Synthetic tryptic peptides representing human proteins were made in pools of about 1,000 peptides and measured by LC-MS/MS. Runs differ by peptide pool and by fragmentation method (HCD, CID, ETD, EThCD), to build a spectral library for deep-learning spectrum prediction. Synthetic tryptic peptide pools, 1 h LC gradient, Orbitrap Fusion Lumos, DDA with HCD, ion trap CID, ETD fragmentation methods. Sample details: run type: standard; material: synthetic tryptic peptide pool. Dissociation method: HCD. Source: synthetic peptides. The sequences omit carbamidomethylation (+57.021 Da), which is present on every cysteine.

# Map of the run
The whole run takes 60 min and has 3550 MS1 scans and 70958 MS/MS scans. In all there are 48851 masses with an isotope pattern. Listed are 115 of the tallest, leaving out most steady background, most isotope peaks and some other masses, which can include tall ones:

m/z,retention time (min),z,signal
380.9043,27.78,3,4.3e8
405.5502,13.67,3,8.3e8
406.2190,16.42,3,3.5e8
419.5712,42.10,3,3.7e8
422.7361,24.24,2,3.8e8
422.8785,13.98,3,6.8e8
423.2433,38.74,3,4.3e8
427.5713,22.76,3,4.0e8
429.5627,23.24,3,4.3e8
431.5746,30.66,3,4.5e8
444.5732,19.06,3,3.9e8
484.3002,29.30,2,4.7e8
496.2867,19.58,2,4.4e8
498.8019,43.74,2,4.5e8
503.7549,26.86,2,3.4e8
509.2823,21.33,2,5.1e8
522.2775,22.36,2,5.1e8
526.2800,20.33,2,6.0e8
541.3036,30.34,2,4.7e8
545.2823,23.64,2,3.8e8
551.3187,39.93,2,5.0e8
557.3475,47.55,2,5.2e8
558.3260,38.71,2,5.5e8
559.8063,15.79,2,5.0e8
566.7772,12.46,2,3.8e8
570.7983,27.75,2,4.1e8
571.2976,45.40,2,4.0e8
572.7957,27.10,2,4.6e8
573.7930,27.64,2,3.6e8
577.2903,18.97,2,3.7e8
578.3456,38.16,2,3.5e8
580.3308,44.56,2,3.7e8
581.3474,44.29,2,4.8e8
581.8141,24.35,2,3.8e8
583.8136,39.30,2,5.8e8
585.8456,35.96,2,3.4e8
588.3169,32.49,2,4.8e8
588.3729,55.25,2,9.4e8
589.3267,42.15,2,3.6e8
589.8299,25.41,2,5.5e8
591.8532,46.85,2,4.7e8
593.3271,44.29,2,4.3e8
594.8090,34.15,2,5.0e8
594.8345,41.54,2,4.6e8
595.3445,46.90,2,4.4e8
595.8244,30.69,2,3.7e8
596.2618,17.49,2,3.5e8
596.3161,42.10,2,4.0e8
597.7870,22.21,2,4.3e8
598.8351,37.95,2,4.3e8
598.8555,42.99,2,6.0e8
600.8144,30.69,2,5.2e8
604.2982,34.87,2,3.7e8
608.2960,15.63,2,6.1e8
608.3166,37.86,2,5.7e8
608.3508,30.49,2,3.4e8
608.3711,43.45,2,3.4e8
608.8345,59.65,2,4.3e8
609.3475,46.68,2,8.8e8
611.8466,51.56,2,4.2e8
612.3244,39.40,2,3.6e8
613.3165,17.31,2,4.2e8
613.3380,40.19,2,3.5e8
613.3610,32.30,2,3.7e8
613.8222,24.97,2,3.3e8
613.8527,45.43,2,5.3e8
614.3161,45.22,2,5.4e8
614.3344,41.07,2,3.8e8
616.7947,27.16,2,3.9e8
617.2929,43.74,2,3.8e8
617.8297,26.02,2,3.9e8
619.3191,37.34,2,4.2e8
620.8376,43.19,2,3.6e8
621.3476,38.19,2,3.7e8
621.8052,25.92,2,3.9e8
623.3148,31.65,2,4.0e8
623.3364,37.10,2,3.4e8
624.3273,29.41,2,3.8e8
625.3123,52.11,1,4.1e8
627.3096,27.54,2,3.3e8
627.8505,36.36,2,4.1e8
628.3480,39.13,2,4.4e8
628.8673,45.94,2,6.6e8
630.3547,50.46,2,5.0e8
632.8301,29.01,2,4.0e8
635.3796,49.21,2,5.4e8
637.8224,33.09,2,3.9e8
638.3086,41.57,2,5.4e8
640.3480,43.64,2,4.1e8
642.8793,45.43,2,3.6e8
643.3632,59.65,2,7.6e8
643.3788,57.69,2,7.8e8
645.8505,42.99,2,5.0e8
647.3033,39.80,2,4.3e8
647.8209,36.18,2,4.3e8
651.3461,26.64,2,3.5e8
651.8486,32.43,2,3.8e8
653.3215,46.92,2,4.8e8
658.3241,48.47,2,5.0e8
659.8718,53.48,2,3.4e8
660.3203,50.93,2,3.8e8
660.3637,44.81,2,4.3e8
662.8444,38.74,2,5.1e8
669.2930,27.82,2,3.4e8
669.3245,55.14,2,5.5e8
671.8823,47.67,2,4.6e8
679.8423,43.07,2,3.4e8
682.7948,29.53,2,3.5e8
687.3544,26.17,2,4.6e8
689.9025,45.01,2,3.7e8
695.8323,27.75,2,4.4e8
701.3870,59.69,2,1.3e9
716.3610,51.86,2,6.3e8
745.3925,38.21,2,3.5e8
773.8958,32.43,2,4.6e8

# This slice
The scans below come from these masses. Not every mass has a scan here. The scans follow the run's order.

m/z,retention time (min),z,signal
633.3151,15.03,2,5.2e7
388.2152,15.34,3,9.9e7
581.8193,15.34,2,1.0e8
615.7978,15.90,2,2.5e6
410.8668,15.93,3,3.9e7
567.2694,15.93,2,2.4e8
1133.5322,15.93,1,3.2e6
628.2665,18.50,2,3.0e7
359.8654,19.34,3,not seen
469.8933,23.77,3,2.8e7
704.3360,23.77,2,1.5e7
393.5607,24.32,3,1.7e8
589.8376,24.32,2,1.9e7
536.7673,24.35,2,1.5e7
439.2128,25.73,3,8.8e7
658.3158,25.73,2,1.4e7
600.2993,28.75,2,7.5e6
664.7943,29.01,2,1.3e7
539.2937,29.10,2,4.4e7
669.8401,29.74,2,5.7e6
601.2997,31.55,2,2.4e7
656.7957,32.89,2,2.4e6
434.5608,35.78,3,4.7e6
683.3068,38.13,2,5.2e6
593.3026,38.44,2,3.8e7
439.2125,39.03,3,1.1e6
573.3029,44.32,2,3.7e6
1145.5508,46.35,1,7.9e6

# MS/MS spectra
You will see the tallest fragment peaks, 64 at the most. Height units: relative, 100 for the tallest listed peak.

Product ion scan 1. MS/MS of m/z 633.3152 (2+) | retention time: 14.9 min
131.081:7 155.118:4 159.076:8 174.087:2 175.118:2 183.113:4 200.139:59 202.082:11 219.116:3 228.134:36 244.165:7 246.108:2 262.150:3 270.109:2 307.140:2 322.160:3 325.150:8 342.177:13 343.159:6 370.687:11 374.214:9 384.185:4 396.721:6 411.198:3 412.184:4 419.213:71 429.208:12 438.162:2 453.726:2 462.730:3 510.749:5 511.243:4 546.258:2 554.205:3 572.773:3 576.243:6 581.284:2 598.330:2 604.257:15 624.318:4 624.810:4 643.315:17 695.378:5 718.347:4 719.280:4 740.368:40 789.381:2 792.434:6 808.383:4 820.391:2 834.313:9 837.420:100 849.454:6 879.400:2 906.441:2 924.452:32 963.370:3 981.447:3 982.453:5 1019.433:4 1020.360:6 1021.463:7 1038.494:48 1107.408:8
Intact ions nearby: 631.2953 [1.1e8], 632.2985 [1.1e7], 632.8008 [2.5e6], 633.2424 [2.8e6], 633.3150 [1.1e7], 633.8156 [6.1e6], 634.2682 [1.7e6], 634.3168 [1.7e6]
Candidate sequences:
- NINSPPPGDQAR	0.99
Marked peaks:
  175.118 y1
  374.214 y3
  546.258 y5
  643.315 y6
  322.160 y6^2+
  740.368 y7
  370.687 y7^2+
  837.420 y8
  419.213 y8^2+
  924.452 y9
  462.730 y9^2+
  1038.494 y10
  228.134 b2
  342.177 b3
  429.208 b4
  820.391 y8-17
  906.441 y9-18
  453.726 y9-18^2+
  1021.463 y10-17
  510.749 y10-18^2+
  325.150 b3-17
  411.198 b4-18
  412.184 b4-17
  200.139 a2
  174.087 int. NS-28
  202.082 int. NS
  270.109 int. PGD
  511.243 y10-18^2+ 13C

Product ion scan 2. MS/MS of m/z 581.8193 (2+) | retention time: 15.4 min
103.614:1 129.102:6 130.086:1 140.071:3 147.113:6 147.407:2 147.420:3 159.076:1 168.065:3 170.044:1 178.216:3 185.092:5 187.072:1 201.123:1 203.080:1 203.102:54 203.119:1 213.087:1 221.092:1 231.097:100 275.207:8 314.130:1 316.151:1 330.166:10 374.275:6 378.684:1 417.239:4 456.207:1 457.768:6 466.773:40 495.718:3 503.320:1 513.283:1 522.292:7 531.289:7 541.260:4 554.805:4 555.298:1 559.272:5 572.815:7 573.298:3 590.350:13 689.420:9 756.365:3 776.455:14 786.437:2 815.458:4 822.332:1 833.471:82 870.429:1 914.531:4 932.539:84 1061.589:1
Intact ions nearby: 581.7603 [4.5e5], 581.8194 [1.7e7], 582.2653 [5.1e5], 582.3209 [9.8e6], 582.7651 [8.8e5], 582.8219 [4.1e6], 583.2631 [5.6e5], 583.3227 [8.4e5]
Candidate sequences:
- TEVGSVSEVKK	0.99
Marked peaks:
  147.113 y1
  275.207 y2
  374.275 y3
  503.320 y4
  590.350 y5
  689.420 y6
  776.455 y7
  833.471 y8
  417.239 y8^2+
  932.539 y9
  466.773 y9^2+
  1061.589 y10
  531.289 y10^2+
  231.097 b2
  330.166 b3
  129.102 y1-18
  130.086 y1-17
  815.458 y8-18
  914.531 y9-18
  457.768 y9-18^2+
  522.292 y10-18^2+
  213.087 b2-18
  456.207 b5-18
  203.102 a2
  572.815 precursor-18^2+
  316.151 int. VSE

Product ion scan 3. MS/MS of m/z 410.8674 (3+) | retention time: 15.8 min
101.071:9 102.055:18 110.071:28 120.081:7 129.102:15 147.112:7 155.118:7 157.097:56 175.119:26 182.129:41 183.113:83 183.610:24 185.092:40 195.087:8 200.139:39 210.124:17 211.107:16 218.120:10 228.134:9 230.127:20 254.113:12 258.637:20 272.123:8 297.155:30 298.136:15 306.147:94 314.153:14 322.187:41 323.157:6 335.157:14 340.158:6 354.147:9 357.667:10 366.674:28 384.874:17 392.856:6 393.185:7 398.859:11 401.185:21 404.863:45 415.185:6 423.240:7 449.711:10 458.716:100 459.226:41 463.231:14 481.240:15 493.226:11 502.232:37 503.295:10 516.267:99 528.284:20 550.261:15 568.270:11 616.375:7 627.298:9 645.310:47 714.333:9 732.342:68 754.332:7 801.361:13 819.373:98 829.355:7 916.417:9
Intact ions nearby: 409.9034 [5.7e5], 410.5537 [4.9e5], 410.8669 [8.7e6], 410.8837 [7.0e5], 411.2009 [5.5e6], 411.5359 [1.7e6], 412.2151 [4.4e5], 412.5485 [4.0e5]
Candidate sequences:
- QVSPSSEGHFR	0.99
Marked peaks:
  175.119 y1
  322.187 y2
  230.127 y3^2+
  516.267 y4
  258.637 y4^2+
  645.310 y5
  323.157 y5^2+
  732.342 y6
  366.674 y6^2+
  819.373 y7
  916.417 y8
  458.716 y8^2+
  306.147 y8^3+
  502.232 y9^2+
  335.157 y9^3+
  228.134 b2
  627.298 y5-18
  314.153 y5-18^2+
  714.333 y6-18
  357.667 y6-18^2+
  801.361 y7-18
  401.185 y7-18^2+
  449.711 y8-18^2+
  493.226 y9-18^2+
  210.124 b2-18
  211.107 b2-17
  297.155 b3-18
  298.136 b3-17
  481.240 b5-18
  568.270 b6-18
  754.332 b8-18
  101.071 a1
  200.139 a2
  404.863 precursor-18^3+
  157.097 int. SP-28
  185.092 int. SP
  195.087 int. GH
  254.113 int. SPS-18
  272.123 int. SPS
  102.055 E immonium
  110.071 H immonium
  120.081 F immonium
  459.226 y8^2+ 13C

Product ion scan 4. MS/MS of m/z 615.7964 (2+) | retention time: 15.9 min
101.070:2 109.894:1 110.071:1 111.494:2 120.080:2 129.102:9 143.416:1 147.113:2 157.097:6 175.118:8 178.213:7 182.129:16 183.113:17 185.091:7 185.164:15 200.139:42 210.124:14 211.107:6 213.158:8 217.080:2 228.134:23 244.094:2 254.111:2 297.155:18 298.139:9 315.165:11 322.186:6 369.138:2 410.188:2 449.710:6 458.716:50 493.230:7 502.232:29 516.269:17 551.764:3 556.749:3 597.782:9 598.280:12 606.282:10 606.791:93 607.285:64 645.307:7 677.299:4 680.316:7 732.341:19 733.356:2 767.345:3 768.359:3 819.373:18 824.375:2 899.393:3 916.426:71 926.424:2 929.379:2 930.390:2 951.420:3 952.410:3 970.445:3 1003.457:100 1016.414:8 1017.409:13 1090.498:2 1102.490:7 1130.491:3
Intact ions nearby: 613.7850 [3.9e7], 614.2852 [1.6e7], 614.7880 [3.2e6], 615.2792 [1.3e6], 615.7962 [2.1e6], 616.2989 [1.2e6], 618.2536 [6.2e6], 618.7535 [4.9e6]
Same neutral mass as scan 3, at another charge and at about the same time. The peaks in common include scan 3's y2, y4, y5, y6, y7, y8, y8^2+ and y9^2+.
Candidate sequences:
- QVSPSSEGHFR	0.99
Marked peaks:
  175.118 y1
  322.186 y2
  516.269 y4
  645.307 y5
  732.341 y6
  819.373 y7
  410.188 y7^2+
  916.426 y8
  458.716 y8^2+
  1003.457 y9
  502.232 y9^2+
  551.764 y10^2+
  228.134 b2
  315.165 b3
  899.393 y8-17
  449.710 y8-18^2+
  493.230 y9-18^2+
  210.124 b2-18
  211.107 b2-17
  297.155 b3-18
  298.139 b3-17
  101.070 a1
  200.139 a2
  606.791 precursor-18^2+
  607.285 precursor-17^2+
  157.097 int. SP-28
  185.091 int. SP
  217.080 int. SE
  110.071 H immonium
  120.080 F immonium
  733.356 y6 13C

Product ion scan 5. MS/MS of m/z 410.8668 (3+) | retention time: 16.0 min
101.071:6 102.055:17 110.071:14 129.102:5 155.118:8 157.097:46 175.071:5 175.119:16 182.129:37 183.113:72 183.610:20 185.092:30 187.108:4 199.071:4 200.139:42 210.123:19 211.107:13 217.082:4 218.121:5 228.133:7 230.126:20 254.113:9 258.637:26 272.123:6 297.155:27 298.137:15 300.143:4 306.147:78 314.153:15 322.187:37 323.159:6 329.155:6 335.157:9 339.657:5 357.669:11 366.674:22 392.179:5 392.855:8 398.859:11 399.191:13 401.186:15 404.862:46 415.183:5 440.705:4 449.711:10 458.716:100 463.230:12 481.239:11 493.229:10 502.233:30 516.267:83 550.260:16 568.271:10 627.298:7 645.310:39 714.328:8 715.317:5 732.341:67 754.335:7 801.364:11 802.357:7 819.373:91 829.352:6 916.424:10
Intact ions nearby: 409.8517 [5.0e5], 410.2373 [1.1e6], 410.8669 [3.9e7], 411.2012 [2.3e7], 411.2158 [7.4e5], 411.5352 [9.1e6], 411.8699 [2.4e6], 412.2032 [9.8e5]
Same neutral mass as scan 4, at another charge and at about the same time. Shared peaks include that scan's y2, y4, y5, y6, y7, y8, y8^2+ and y9^2+.
Candidate sequences:
- QVSPSSEGHFR	0.99
Marked peaks:
  175.119 y1
  322.187 y2
  230.126 y3^2+
  516.267 y4
  258.637 y4^2+
  645.310 y5
  323.159 y5^2+
  732.341 y6
  366.674 y6^2+
  819.373 y7
  916.424 y8
  458.716 y8^2+
  306.147 y8^3+
  502.233 y9^2+
  335.157 y9^3+
  228.133 b2
  627.298 y5-18
  314.153 y5-18^2+
  714.328 y6-18
  357.669 y6-18^2+
  801.364 y7-18
  401.186 y7-18^2+
  449.711 y8-18^2+
  493.229 y9-18^2+
  210.123 b2-18
  211.107 b2-17
  297.155 b3-18
  298.137 b3-17
  481.239 b5-18
  568.271 b6-18
  754.335 b8-18
  101.071 a1
  200.139 a2
  404.862 precursor-18^3+
  157.097 int. SP-28
  175.071 int. SS
  185.092 int. SP
  187.108 int. VS
  199.071 int. SE-18
  217.082 int. SE
  254.113 int. SPS-18
  272.123 int. SPS
  102.055 E immonium
  110.071 H immonium
  802.357 y7-18 13C

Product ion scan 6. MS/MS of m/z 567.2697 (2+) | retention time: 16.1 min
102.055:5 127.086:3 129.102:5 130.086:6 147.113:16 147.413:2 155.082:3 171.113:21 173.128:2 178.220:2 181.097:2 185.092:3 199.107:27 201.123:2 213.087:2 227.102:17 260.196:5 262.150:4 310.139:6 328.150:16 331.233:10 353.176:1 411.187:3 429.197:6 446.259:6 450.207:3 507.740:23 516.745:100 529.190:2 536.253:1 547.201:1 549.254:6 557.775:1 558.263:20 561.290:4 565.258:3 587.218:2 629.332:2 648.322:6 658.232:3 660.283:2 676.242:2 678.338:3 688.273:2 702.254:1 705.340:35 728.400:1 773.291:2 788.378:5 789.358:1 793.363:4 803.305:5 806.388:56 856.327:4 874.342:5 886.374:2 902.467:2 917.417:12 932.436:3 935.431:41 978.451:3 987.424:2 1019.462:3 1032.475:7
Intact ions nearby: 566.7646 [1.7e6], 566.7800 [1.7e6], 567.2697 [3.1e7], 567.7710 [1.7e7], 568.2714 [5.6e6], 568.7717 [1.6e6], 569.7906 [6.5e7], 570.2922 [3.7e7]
Candidate sequences:
- TPETGSDDAIK	0.99
Marked peaks:
  147.113 y1
  260.196 y2
  331.233 y3
  446.259 y4
  561.290 y5
  648.322 y6
  705.340 y7
  353.176 y7^2+
  806.388 y8
  935.431 y9
  1032.475 y10
  516.745 y10^2+
  199.107 b2
  328.150 b3
  429.197 b4
  688.273 b7
  803.305 b8
  874.342 b9
  987.424 b10
  129.102 y1-18
  130.086 y1-17
  788.378 y8-18
  789.358 y8-17
  917.417 y9-18
  507.740 y10-18^2+
  181.097 b2-18
  310.139 b3-18
  411.187 b4-18
  856.327 b9-18
  171.113 a2
  660.283 a7
  558.263 precursor-18^2+
  227.102 int. PE
  102.055 E immonium

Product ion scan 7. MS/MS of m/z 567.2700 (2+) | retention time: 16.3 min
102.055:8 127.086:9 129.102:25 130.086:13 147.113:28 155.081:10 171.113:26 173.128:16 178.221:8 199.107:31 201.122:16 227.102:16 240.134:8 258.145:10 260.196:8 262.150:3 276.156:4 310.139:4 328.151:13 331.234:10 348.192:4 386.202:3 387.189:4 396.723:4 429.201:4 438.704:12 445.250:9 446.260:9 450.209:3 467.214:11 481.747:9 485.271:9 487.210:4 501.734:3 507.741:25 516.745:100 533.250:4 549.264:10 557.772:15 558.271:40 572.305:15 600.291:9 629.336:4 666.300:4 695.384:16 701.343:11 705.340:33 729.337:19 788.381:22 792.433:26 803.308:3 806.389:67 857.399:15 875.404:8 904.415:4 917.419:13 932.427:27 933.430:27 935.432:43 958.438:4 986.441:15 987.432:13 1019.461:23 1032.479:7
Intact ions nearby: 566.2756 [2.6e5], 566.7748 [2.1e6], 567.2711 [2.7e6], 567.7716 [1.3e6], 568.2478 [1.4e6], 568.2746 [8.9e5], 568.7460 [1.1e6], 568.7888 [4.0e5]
The same precursor as scan 6 and at about the same time. Recurring here: that scan's y2, y3, y4, y7, y8, y9, y10 and y10^2+.
Candidate sequences:
- TPETGSDDAIK	0.99
Marked peaks:
  147.113 y1
  260.196 y2
  331.234 y3
  446.260 y4
  705.340 y7
  806.389 y8
  935.432 y9
  1032.479 y10
  516.745 y10^2+
  199.107 b2
  328.151 b3
  429.201 b4
  803.308 b8
  987.432 b10
  129.102 y1-18
  130.086 y1-17
  788.381 y8-18
  917.419 y9-18
  507.741 y10-18^2+
  310.139 b3-18
  171.113 a2
  227.102 int. PE
  102.055 E immonium

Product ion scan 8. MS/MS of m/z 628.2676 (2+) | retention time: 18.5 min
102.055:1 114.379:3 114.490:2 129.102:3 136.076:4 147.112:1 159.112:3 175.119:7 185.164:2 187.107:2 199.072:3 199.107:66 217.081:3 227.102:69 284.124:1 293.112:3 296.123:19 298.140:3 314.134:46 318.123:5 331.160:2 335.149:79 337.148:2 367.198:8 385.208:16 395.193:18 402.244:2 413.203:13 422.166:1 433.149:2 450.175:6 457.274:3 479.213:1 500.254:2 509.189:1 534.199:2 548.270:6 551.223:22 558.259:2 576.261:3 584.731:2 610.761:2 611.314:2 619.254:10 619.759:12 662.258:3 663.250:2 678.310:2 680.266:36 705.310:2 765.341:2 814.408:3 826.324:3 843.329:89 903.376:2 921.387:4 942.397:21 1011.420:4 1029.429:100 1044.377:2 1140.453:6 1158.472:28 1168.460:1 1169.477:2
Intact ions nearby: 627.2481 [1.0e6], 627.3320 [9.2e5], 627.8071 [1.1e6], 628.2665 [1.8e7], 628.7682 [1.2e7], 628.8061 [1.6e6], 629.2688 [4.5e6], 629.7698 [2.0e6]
Candidate sequences:
- PESVYETDCR	0.99
Marked peaks:
  175.119 y1
  335.149 y2
  450.175 y3
  551.223 y4
  680.266 y5
  843.329 y6
  422.166 y6^2+
  942.397 y7
  1029.429 y8
  1158.472 y9
  227.102 b2
  314.134 b3
  413.203 b4
  576.261 b5
  705.310 b6
  921.387 b8
  318.123 y2-17
  433.149 y3-17
  534.199 y4-17
  662.258 y5-18
  1011.420 y8-18
  1140.453 y9-18
  296.123 b3-18
  395.193 b4-18
  558.259 b5-18
  903.376 b8-18
  199.107 a2
  385.208 a4
  548.270 a5
  619.254 precursor-18^2+
  159.112 int. SV-28
  187.107 int. SV
  199.072 int. ES-18
  217.081 int. ES
  293.112 int. YE
  479.213 int. ESVY
  509.189 int. YETD
  102.055 E immonium
  136.076 Y immonium
  619.759 precursor-18^2+ 13C

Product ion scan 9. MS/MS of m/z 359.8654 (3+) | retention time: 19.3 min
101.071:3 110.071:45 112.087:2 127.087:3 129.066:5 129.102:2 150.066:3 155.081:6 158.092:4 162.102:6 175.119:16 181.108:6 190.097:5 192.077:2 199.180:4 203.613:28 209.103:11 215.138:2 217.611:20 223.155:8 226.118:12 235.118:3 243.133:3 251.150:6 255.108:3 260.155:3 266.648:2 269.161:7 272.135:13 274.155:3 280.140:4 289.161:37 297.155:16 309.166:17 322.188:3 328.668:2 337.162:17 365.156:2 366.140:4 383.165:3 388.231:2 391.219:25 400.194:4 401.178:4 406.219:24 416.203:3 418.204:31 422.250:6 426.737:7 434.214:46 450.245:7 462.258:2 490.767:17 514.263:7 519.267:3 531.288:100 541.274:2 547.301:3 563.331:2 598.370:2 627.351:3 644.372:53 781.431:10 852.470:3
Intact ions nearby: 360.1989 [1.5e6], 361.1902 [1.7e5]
Candidate sequences:
- PGAAHILENR	0.99
Marked peaks:
  175.119 y1
  289.161 y2
  418.204 y3
  531.288 y4
  644.372 y5
  781.431 y6
  391.219 y6^2+
  852.470 y7
  426.737 y7^2+
  462.258 y8^2+
  490.767 y9^2+
  155.081 b2
  226.118 b3
  297.155 b4
  434.214 b5
  217.611 b5^2+
  547.301 b6
  274.155 b6^2+
  158.092 y1-17
  272.135 y2-17
  400.194 y3-18
  401.178 y3-17
  514.263 y4-17
  627.351 y5-17
  416.203 b5-18
  127.087 a2
  269.161 a4
  406.219 a5
  101.071 int. GA-28
  129.066 int. GA
  181.108 int. AH-28
  209.103 int. AH
  215.138 int. LE-28
  223.155 int. HI-28
  243.133 int. LE
  251.150 int. HI
  280.140 int. AAH
  322.188 int. AHI
  337.162 int. GAAH
  110.071 H immonium
  112.087 R-17 immonium

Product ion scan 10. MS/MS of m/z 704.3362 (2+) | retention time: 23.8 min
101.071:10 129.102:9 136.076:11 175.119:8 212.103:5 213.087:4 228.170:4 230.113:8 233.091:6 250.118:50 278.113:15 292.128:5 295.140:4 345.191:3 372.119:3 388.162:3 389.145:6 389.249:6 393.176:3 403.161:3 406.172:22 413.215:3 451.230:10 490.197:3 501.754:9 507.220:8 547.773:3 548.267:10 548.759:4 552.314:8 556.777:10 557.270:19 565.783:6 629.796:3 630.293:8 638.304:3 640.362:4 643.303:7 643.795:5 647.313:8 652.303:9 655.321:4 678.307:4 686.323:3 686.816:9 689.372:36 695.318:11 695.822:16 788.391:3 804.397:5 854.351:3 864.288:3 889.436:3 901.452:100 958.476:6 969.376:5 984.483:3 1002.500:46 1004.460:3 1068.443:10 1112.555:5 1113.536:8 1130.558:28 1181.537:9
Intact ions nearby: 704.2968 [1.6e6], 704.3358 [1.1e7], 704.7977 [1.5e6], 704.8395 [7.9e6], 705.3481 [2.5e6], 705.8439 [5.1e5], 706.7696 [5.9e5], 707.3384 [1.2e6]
Candidate sequences:
- NYQTPDHYTLR	0.99
Marked peaks:
  175.119 y1
  389.249 y3
  552.314 y4
  689.372 y5
  345.191 y5^2+
  804.397 y6
  901.452 y7
  451.230 y7^2+
  1002.500 y8
  501.754 y8^2+
  1130.558 y9
  565.783 y9^2+
  647.313 y10^2+
  278.113 b2
  406.172 b3
  507.220 b4
  984.483 y8-18
  1112.555 y9-18
  1113.536 y9-17
  556.777 y9-18^2+
  557.270 y9-17^2+
  638.304 y10-18^2+
  388.162 b3-18
  389.145 b3-17
  490.197 b4-17
  250.118 a2
  695.822 precursor-17^2+
  212.103 int. QT-18
  213.087 int. PD
  230.113 int. QT
  292.128 int. YQ
  393.176 int. YQT
  101.071 Q immonium
  136.076 Y immonium
Likely co-fragmented peptide: VKIVDEEEYER, charge 2, m/z 704.85; its peaks: b2 228.170, y6 854.351, y7 969.376, y8 1068.443, y9 1181.537

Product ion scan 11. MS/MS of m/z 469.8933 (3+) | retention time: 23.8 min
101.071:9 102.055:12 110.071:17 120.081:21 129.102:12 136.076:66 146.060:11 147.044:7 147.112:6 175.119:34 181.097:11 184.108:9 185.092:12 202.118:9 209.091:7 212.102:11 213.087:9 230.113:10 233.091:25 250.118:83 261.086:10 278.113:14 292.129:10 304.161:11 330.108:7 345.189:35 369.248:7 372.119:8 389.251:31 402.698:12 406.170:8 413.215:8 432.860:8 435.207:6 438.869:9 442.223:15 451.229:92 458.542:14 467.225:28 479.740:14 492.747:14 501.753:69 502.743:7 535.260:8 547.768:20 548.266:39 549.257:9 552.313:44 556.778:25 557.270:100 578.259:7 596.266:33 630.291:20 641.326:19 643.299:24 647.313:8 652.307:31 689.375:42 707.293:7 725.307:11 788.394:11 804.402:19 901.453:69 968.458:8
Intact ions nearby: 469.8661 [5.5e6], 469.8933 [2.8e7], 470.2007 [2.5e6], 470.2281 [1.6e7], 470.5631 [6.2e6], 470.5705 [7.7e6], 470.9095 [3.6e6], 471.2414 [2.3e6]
Same neutral mass as scan 10, in a different charge state and at about the same time. The peaks in common include scan 10's y4, y5, y5^2+, y6, y7, y7^2+, y8^2+ and y10^2+.
Candidate sequences:
- NYQTPDHYTLR	0.99
Marked peaks:
  175.119 y1
  389.251 y3
  552.313 y4
  689.375 y5
  345.189 y5^2+
  804.402 y6
  901.453 y7
  451.229 y7^2+
  501.753 y8^2+
  647.313 y10^2+
  278.113 b2
  406.170 b3
  442.223 y7-18^2+
  492.747 y8-18^2+
  556.778 y9-18^2+
  557.270 y9-17^2+
  261.086 b2-17
  250.118 a2
  185.092 int. PD-28
  202.118 int. QT-28
  212.102 int. QT-18
  213.087 int. PD
  230.113 int. QT
  292.129 int. YQ
  101.071 Q immonium
  110.071 H immonium
  136.076 Y immonium

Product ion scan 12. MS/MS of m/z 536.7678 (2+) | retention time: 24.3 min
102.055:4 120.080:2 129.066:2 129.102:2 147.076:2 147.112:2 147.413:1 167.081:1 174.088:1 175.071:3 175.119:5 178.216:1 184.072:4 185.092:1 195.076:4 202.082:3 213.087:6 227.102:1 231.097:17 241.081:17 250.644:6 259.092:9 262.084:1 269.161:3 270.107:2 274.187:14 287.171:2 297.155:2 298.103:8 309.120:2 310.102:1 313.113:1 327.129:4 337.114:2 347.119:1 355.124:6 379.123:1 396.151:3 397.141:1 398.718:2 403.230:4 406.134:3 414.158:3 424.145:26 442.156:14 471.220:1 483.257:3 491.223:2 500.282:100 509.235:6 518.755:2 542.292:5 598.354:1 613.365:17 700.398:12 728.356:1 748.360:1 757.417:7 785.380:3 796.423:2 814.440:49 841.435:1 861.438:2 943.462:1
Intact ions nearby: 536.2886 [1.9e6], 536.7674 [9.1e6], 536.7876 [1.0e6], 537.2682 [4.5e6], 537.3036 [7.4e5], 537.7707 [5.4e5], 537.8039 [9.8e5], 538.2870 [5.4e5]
Candidate sequences:
- EEGGSLPEVR	0.99
Marked peaks:
  175.119 y1
  274.187 y2
  403.230 y3
  500.282 y4
  613.365 y5
  700.398 y6
  757.417 y7
  814.440 y8
  259.092 b2
  483.257 y4-17
  796.423 y8-18
  398.718 y8-18^2+
  241.081 b2-18
  298.103 b3-18
  355.124 b4-18
  442.156 b5-18
  102.055 a1
  231.097 a2
  184.072 int. GGS-18
  202.082 int. GGS
  227.102 int. PE

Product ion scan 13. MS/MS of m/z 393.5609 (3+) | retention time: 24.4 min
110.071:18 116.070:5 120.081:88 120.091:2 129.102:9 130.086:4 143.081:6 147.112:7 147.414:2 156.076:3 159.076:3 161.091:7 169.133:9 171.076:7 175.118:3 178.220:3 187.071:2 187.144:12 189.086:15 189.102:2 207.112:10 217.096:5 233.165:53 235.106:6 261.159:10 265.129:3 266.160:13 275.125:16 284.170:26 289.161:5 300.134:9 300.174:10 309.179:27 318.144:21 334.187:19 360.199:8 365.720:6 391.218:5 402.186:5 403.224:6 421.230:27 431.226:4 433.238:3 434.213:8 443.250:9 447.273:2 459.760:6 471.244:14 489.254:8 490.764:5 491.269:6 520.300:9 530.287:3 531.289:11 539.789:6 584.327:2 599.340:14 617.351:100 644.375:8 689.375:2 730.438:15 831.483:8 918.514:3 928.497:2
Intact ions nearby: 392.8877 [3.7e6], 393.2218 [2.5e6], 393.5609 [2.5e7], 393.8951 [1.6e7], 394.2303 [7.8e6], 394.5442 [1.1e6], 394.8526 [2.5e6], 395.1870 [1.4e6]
Candidate sequences:
- LFSTLPVHHK	0.99
Marked peaks:
  147.112 y1
  284.170 y2
  421.230 y3
  520.300 y4
  617.351 y5
  309.179 y5^2+
  730.438 y6
  365.720 y6^2+
  831.483 y7
  918.514 y8
  459.760 y8^2+
  261.159 b2
  129.102 y1-18
  130.086 y1-17
  266.160 y2-18
  403.224 y3-18
  431.226 b4-18
  233.165 a2
  161.091 int. ST-28
  171.076 int. ST-18
  189.086 int. ST
  207.112 int. FS-28
  217.096 int. FS-18
  235.106 int. FS
  275.125 int. HH
  334.187 int. PVH
  447.273 int. LPVH
  471.244 int. PVHH
  110.071 H immonium
  120.081 F immonium

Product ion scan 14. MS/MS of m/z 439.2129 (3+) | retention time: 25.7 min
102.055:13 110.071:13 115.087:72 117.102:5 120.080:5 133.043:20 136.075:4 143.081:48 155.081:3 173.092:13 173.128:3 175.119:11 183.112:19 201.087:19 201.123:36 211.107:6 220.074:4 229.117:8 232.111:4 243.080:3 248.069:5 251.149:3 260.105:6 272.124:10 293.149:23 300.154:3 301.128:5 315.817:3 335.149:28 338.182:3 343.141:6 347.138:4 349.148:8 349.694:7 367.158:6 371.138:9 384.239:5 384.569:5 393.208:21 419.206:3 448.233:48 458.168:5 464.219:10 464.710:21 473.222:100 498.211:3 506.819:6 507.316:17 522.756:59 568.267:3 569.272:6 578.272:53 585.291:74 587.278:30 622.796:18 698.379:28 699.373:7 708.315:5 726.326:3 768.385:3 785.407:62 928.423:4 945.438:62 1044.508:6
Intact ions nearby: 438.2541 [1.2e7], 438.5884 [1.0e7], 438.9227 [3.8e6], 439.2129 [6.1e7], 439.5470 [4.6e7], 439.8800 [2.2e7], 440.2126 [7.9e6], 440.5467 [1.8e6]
Candidate sequences:
- AAEVCSLHLCR	0.99
Marked peaks:
  175.119 y1
  335.149 y2
  448.233 y3
  585.291 y4
  293.149 y4^2+
  698.379 y5
  349.694 y5^2+
  785.407 y6
  393.208 y6^2+
  945.438 y7
  473.222 y7^2+
  1044.508 y8
  522.756 y8^2+
  587.278 y9^2+
  622.796 y10^2+
  143.081 b2
  272.124 b3
  568.267 y4-17
  768.385 y6-17
  464.219 y7-18^2+
  464.710 y7-17^2+
  578.272 y9-18^2+
  115.087 a2
  173.092 int. AE-28
  173.128 int. SL-28
  183.112 int. SL-18
  201.087 int. AE
  201.123 int. SL
  211.107 int. EV-18
  220.074 int. CS-28
  229.117 int. EV
  232.111 int. VC-28
  248.069 int. CS
  251.149 int. LH
  260.105 int. VC
  300.154 int. AEV
  338.182 int. SLH
  347.138 int. VCS
  498.211 int. CSLH
  102.055 E immonium
  110.071 H immonium
  133.043 C(cam) immonium
  699.373 y5 13C

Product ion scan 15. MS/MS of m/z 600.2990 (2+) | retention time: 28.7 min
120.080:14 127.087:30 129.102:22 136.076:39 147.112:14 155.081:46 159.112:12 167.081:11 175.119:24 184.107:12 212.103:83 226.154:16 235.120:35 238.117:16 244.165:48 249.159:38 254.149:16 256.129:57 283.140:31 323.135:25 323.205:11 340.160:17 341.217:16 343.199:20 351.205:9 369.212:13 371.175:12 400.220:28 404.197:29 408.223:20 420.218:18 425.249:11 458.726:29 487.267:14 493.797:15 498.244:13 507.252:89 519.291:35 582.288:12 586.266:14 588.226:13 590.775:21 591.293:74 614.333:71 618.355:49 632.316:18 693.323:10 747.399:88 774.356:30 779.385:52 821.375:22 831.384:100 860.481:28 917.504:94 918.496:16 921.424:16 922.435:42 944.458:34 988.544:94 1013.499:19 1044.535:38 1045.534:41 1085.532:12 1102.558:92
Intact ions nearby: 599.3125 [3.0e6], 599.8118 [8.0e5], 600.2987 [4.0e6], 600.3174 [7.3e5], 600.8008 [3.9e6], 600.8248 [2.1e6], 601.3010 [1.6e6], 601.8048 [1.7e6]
Candidate sequences:
- PGTLGCPLCPK	0.99
Marked peaks:
  147.112 y1
  244.165 y2
  404.197 y3
  614.333 y5
  774.356 y6
  831.384 y7
  155.081 b2
  256.129 b3
  369.212 b4
  586.266 b6
  129.102 y1-18
  226.154 y2-18
  238.117 b3-18
  351.205 b4-18
  408.223 b5-18
  127.087 a2
  341.217 a4
  591.293 precursor-18^2+
  371.175 int. CPL

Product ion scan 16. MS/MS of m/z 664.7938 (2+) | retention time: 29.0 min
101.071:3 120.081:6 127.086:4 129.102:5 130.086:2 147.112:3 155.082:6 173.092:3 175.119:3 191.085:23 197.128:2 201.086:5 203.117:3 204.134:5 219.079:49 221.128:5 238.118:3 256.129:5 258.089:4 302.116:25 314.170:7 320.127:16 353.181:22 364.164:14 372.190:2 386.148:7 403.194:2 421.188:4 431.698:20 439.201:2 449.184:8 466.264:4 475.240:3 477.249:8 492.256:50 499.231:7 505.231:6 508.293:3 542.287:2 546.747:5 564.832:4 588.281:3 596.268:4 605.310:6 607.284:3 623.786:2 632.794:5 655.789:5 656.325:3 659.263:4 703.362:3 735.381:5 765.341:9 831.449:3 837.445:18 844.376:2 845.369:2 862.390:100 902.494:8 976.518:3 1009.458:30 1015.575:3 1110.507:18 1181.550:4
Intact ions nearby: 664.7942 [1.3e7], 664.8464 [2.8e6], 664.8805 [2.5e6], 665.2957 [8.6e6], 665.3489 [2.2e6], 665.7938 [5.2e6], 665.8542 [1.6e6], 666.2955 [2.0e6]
Candidate sequences:
- M[Oxidation]ATFPCQLCGK	0.99
Marked peaks:
  147.112 y1
  204.134 y2
  364.164 y3
  477.249 y4
  605.310 y5
  765.341 y6
  862.390 y7
  431.698 y7^2+
  1009.458 y8
  505.231 y8^2+
  1110.507 y9
  1181.550 y10
  219.079 b2
  320.127 b3
  129.102 y1-18
  130.086 y1-17
  588.281 y5-17
  845.369 y7-17
  546.747 y9-18^2+
  155.082 b2-64
  256.129 b3-64
  302.116 b3-18
  403.194 b4-64
  449.184 b4-18
  191.085 a2
  632.794 precursor-64^2+
  655.789 precursor-18^2+
  173.092 int. AT
  258.089 int. PC
  386.148 int. PCQ
  499.231 int. PCQL
  659.263 int. PCQLC
  101.071 Q immonium
  120.081 F immonium

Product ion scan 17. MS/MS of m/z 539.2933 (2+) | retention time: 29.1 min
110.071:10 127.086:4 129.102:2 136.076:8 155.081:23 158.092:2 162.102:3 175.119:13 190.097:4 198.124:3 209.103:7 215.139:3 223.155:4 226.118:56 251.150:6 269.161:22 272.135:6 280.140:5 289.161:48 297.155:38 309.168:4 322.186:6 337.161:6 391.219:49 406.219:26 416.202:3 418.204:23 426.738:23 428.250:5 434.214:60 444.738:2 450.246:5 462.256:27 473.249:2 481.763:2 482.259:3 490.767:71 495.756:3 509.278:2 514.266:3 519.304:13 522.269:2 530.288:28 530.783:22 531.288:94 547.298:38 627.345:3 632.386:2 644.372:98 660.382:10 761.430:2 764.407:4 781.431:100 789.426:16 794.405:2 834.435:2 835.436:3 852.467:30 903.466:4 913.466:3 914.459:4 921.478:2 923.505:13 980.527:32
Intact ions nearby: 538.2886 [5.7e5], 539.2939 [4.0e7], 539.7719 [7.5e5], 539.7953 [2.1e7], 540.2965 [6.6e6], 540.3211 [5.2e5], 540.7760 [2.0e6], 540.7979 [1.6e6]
The same neutral mass as scan 9, in a different charge state, but 10 min later. Recurring here: that scan's y4, y5, y6, y6^2+, y7, y7^2+, y8^2+ and y9^2+.
Candidate sequences:
- PGAAHILENR	0.99
Marked peaks:
  175.119 y1
  289.161 y2
  418.204 y3
  531.288 y4
  644.372 y5
  781.431 y6
  391.219 y6^2+
  852.467 y7
  426.738 y7^2+
  923.505 y8
  462.256 y8^2+
  980.527 y9
  490.767 y9^2+
  155.081 b2
  226.118 b3
  297.155 b4
  434.214 b5
  547.298 b6
  660.382 b7
  789.426 b8
  903.466 b9
  158.092 y1-17
  272.135 y2-17
  514.266 y4-17
  627.345 y5-17
  764.407 y6-17
  835.436 y7-17
  481.763 y9-18^2+
  416.202 b5-18
  127.086 a2
  198.124 a3
  269.161 a4
  406.219 a5
  519.304 a6
  632.386 a7
  761.430 a8
  530.288 precursor-18^2+
  530.783 precursor-17^2+
  209.103 int. AH
  223.155 int. HI-28
  251.150 int. HI
  280.140 int. AAH
  322.186 int. AHI
  337.161 int. GAAH
  110.071 H immonium

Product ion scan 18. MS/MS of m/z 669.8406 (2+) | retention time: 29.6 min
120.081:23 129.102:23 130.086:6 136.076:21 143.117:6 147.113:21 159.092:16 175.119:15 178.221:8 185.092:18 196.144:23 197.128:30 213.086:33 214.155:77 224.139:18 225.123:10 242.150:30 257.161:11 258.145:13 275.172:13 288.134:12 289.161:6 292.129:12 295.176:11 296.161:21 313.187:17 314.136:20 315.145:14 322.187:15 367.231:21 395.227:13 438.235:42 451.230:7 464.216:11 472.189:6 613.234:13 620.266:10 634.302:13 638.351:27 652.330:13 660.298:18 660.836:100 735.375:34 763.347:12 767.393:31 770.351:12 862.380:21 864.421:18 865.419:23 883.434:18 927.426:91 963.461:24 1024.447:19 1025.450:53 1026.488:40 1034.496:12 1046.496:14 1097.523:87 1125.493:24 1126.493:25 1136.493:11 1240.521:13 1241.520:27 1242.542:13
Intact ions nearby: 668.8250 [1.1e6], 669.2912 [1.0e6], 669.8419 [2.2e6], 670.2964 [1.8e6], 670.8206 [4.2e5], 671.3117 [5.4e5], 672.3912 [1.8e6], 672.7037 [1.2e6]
Candidate sequences:
- QIAVCESIYQK	0.99
Marked peaks:
  147.113 y1
  275.172 y2
  438.235 y3
  638.351 y5
  767.393 y6
  927.426 y7
  464.216 y7^2+
  1026.488 y8
  1097.523 y9
  242.150 b2
  313.187 b3
  129.102 y1-18
  130.086 y1-17
  257.161 y2-18
  258.145 y2-17
  224.139 b2-18
  225.123 b2-17
  295.176 b3-18
  296.161 b3-17
  395.227 b4-17
  770.351 b7-18
  883.434 b8-18
  1046.496 b9-18
  214.155 a2
  660.836 precursor-18^2+
  292.129 int. YQ
  136.076 Y immonium

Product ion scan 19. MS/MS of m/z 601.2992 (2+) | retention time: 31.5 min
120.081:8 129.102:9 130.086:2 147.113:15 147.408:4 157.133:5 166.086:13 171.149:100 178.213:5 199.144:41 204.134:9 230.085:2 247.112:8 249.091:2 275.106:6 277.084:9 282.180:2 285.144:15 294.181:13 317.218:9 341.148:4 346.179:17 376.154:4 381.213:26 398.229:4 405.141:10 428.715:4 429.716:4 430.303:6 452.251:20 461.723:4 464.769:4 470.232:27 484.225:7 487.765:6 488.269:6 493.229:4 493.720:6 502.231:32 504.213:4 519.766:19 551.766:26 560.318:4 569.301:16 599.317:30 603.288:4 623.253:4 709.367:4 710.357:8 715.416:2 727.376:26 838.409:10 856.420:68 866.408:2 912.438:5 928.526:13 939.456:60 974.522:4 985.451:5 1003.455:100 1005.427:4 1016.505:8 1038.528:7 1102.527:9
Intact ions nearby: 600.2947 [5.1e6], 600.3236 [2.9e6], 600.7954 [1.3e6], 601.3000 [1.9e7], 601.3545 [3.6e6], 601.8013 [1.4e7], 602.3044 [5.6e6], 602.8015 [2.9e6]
Candidate sequences:
- VVM[Oxidation]EQFASFK	0.99
Marked peaks:
  147.113 y1
  294.181 y2
  381.213 y3
  452.251 y4
  599.317 y5
  727.376 y6
  856.420 y7
  428.715 y7^2+
  1003.455 y8
  502.231 y8^2+
  1102.527 y9
  551.766 y9^2+
  199.144 b2
  346.179 b3
  129.102 y1-18
  130.086 y1-17
  709.367 y6-18
  710.357 y6-17
  838.409 y7-18
  939.456 y8-64
  985.451 y8-18
  470.232 y8-64^2+
  493.229 y8-18^2+
  493.720 y8-17^2+
  1038.528 y9-64
  519.766 y9-64^2+
  282.180 b3-64
  171.149 a2
  569.301 precursor-64^2+
  247.112 int. VM[Oxidation]
  249.091 int. M[Oxidation]E-28
  277.084 int. M[Oxidation]E
  376.154 int. VM[Oxidation]E
  405.141 int. M[Oxidation]EQ
  504.213 int. VM[Oxidation]EQ
  120.081 F immonium

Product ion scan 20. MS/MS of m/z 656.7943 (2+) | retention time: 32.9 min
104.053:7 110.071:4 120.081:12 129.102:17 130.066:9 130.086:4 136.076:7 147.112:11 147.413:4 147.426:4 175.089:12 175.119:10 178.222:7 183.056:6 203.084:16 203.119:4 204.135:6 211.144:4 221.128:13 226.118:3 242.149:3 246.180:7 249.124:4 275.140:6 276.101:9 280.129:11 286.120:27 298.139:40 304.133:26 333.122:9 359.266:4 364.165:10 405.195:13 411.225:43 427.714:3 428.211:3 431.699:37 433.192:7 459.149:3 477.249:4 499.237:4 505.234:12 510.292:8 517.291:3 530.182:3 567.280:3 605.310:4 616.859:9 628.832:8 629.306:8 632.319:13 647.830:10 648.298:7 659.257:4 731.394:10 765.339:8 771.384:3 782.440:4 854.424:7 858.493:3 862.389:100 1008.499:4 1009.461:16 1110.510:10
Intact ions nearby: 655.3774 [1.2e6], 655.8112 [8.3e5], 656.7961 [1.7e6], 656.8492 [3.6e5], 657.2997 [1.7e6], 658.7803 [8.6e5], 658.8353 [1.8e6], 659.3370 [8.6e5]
Against scan 16, this peptide measures about 16.00 Da lighter. The peaks in common include that scan's y4, y5, y6, y7, y7^2+, y8, y8^2+ and y9. Shifted by that mass: scan 16's b2 to 203.084, b3 to 304.133.
Candidate sequences:
- MATFPCQLCGK	0.99
Marked peaks:
  147.112 y1
  204.135 y2
  364.165 y3
  477.249 y4
  605.310 y5
  765.339 y6
  862.389 y7
  431.699 y7^2+
  1009.461 y8
  505.234 y8^2+
  1110.510 y9
  203.084 b2
  304.133 b3
  129.102 y1-18
  130.086 y1-17
  286.120 b3-18
  433.192 b4-18
  175.089 a2
  221.128 int. TF-28
  242.149 int. QL
  249.124 int. TF
  499.237 int. PCQL
  659.257 int. PCQLC
  104.053 M immonium
  120.081 F immonium

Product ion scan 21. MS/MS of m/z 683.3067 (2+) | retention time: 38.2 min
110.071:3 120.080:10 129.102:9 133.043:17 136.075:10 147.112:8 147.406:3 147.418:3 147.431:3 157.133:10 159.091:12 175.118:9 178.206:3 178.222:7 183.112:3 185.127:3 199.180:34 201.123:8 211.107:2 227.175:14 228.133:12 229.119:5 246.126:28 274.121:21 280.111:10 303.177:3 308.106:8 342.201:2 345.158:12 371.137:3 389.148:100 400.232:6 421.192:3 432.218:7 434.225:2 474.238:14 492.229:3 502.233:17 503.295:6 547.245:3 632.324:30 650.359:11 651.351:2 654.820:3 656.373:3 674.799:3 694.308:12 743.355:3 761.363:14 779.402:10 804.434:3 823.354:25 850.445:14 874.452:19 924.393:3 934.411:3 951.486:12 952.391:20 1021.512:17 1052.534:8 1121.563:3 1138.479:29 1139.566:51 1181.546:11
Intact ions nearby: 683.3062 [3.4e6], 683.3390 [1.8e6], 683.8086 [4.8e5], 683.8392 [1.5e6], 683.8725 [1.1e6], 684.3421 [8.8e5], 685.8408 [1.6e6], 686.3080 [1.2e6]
Candidate sequences:
- LNWEEFDEQR	0.99
Marked peaks:
  175.118 y1
  303.177 y2
  432.218 y3
  547.245 y4
  694.308 y5
  823.354 y6
  952.391 y7
  1138.479 y8
  228.133 b2
  211.107 b2-17
  674.799 precursor-17^2+
  120.080 F immonium
  159.091 W immonium

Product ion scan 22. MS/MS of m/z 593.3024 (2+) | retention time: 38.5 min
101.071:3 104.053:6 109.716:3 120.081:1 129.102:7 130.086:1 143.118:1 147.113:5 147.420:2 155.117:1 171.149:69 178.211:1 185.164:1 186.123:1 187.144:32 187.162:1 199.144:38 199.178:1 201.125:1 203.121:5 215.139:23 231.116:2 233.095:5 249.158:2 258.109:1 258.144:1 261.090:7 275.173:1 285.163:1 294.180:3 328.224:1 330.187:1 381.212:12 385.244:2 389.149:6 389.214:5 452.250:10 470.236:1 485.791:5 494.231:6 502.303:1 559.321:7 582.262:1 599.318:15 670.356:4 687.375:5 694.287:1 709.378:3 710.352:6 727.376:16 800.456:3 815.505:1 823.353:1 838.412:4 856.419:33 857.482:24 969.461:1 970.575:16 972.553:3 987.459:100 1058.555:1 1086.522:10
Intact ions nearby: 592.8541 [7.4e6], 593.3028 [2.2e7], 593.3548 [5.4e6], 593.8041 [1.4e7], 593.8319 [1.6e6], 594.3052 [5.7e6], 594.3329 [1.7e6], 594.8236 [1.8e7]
Compared with scan 19, the neutral mass is about 15.99 Da lighter. The peaks in common include scan 19's b2, y1, y2, y3, y4, y5, y6 and y7. Moved by the same mass, divided by the ion's charge: that scan's b3 to 330.187, y8 to 987.459, y8^2+ to 494.231, y9 to 1086.522.
Candidate sequences:
- VVMEQFASFK	0.99
Marked peaks:
  147.113 y1
  294.180 y2
  381.212 y3
  452.250 y4
  599.318 y5
  727.376 y6
  856.419 y7
  987.459 y8
  494.231 y8^2+
  1086.522 y9
  199.144 b2
  330.187 b3
  129.102 y1-18
  130.086 y1-17
  710.352 y6-17
  838.412 y7-18
  171.149 a2
  203.121 int. VM-28
  231.116 int. VM
  233.095 int. ME-28
  258.109 int. EQ
  261.090 int. ME
  389.149 int. MEQ
  101.071 Q immonium
  104.053 M immonium
  120.081 F immonium

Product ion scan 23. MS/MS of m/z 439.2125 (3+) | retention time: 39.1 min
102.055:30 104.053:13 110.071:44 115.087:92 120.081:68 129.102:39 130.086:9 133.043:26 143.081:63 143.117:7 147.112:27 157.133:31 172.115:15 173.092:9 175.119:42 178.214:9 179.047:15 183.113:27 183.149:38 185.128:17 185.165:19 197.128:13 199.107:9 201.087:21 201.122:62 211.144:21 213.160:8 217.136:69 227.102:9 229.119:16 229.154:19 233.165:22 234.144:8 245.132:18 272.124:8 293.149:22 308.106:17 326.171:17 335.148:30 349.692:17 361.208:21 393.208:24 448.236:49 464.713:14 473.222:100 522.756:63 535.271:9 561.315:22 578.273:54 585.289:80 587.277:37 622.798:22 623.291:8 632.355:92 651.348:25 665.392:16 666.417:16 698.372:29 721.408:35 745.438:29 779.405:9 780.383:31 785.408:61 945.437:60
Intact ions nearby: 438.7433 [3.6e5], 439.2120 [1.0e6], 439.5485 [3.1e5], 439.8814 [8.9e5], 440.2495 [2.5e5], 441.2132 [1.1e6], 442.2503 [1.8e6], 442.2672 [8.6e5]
The same precursor as scan 14, but 13 min later. Shared peaks include that scan's y5^2+, y6, y6^2+, y7, y7^2+, y8^2+, y9^2+ and y10^2+.
Candidate sequences:
- AAEVCSLHLCR	0.99
Marked peaks:
  175.119 y1
  335.148 y2
  448.236 y3
  585.289 y4
  293.149 y4^2+
  698.372 y5
  349.692 y5^2+
  785.408 y6
  393.208 y6^2+
  945.437 y7
  473.222 y7^2+
  522.756 y8^2+
  587.277 y9^2+
  622.798 y10^2+
  143.081 b2
  272.124 b3
  464.713 y7-17^2+
  578.273 y9-18^2+
  115.087 a2
  173.092 int. AE-28
  183.113 int. SL-18
  201.087 int. AE
  201.122 int. SL
  229.119 int. EV
  102.055 E immonium
  110.071 H immonium
  133.043 C(cam) immonium
  623.291 y10^2+ 13C

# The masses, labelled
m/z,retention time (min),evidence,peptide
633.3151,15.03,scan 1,NINSPPPGDQAR
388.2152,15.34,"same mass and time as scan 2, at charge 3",TEVGSVSEVKK
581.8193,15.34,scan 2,TEVGSVSEVKK
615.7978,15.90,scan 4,QVSPSSEGHFR
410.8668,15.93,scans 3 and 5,QVSPSSEGHFR
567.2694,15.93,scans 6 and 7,TPETGSDDAIK
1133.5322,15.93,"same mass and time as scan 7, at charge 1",TPETGSDDAIK
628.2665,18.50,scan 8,PESVYETDCR
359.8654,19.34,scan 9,PGAAHILENR
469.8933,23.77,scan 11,NYQTPDHYTLR
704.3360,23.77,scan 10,NYQTPDHYTLR
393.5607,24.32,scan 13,LFSTLPVHHK
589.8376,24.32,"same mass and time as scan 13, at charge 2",LFSTLPVHHK
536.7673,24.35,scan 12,EEGGSLPEVR
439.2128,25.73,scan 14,AAEVCSLHLCR
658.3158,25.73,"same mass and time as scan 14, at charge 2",AAEVCSLHLCR
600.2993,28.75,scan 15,PGTLGCPLCPK
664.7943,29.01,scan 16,M[Oxidation]ATFPCQLCGK
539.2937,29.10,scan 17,PGAAHILENR
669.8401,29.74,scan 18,QIAVCESIYQK
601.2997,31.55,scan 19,VVM[Oxidation]EQFASFK
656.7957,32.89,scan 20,MATFPCQLCGK
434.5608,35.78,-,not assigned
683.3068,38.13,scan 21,LNWEEFDEQR
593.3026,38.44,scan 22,VVMEQFASFK
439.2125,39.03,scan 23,AAEVCSLHLCR
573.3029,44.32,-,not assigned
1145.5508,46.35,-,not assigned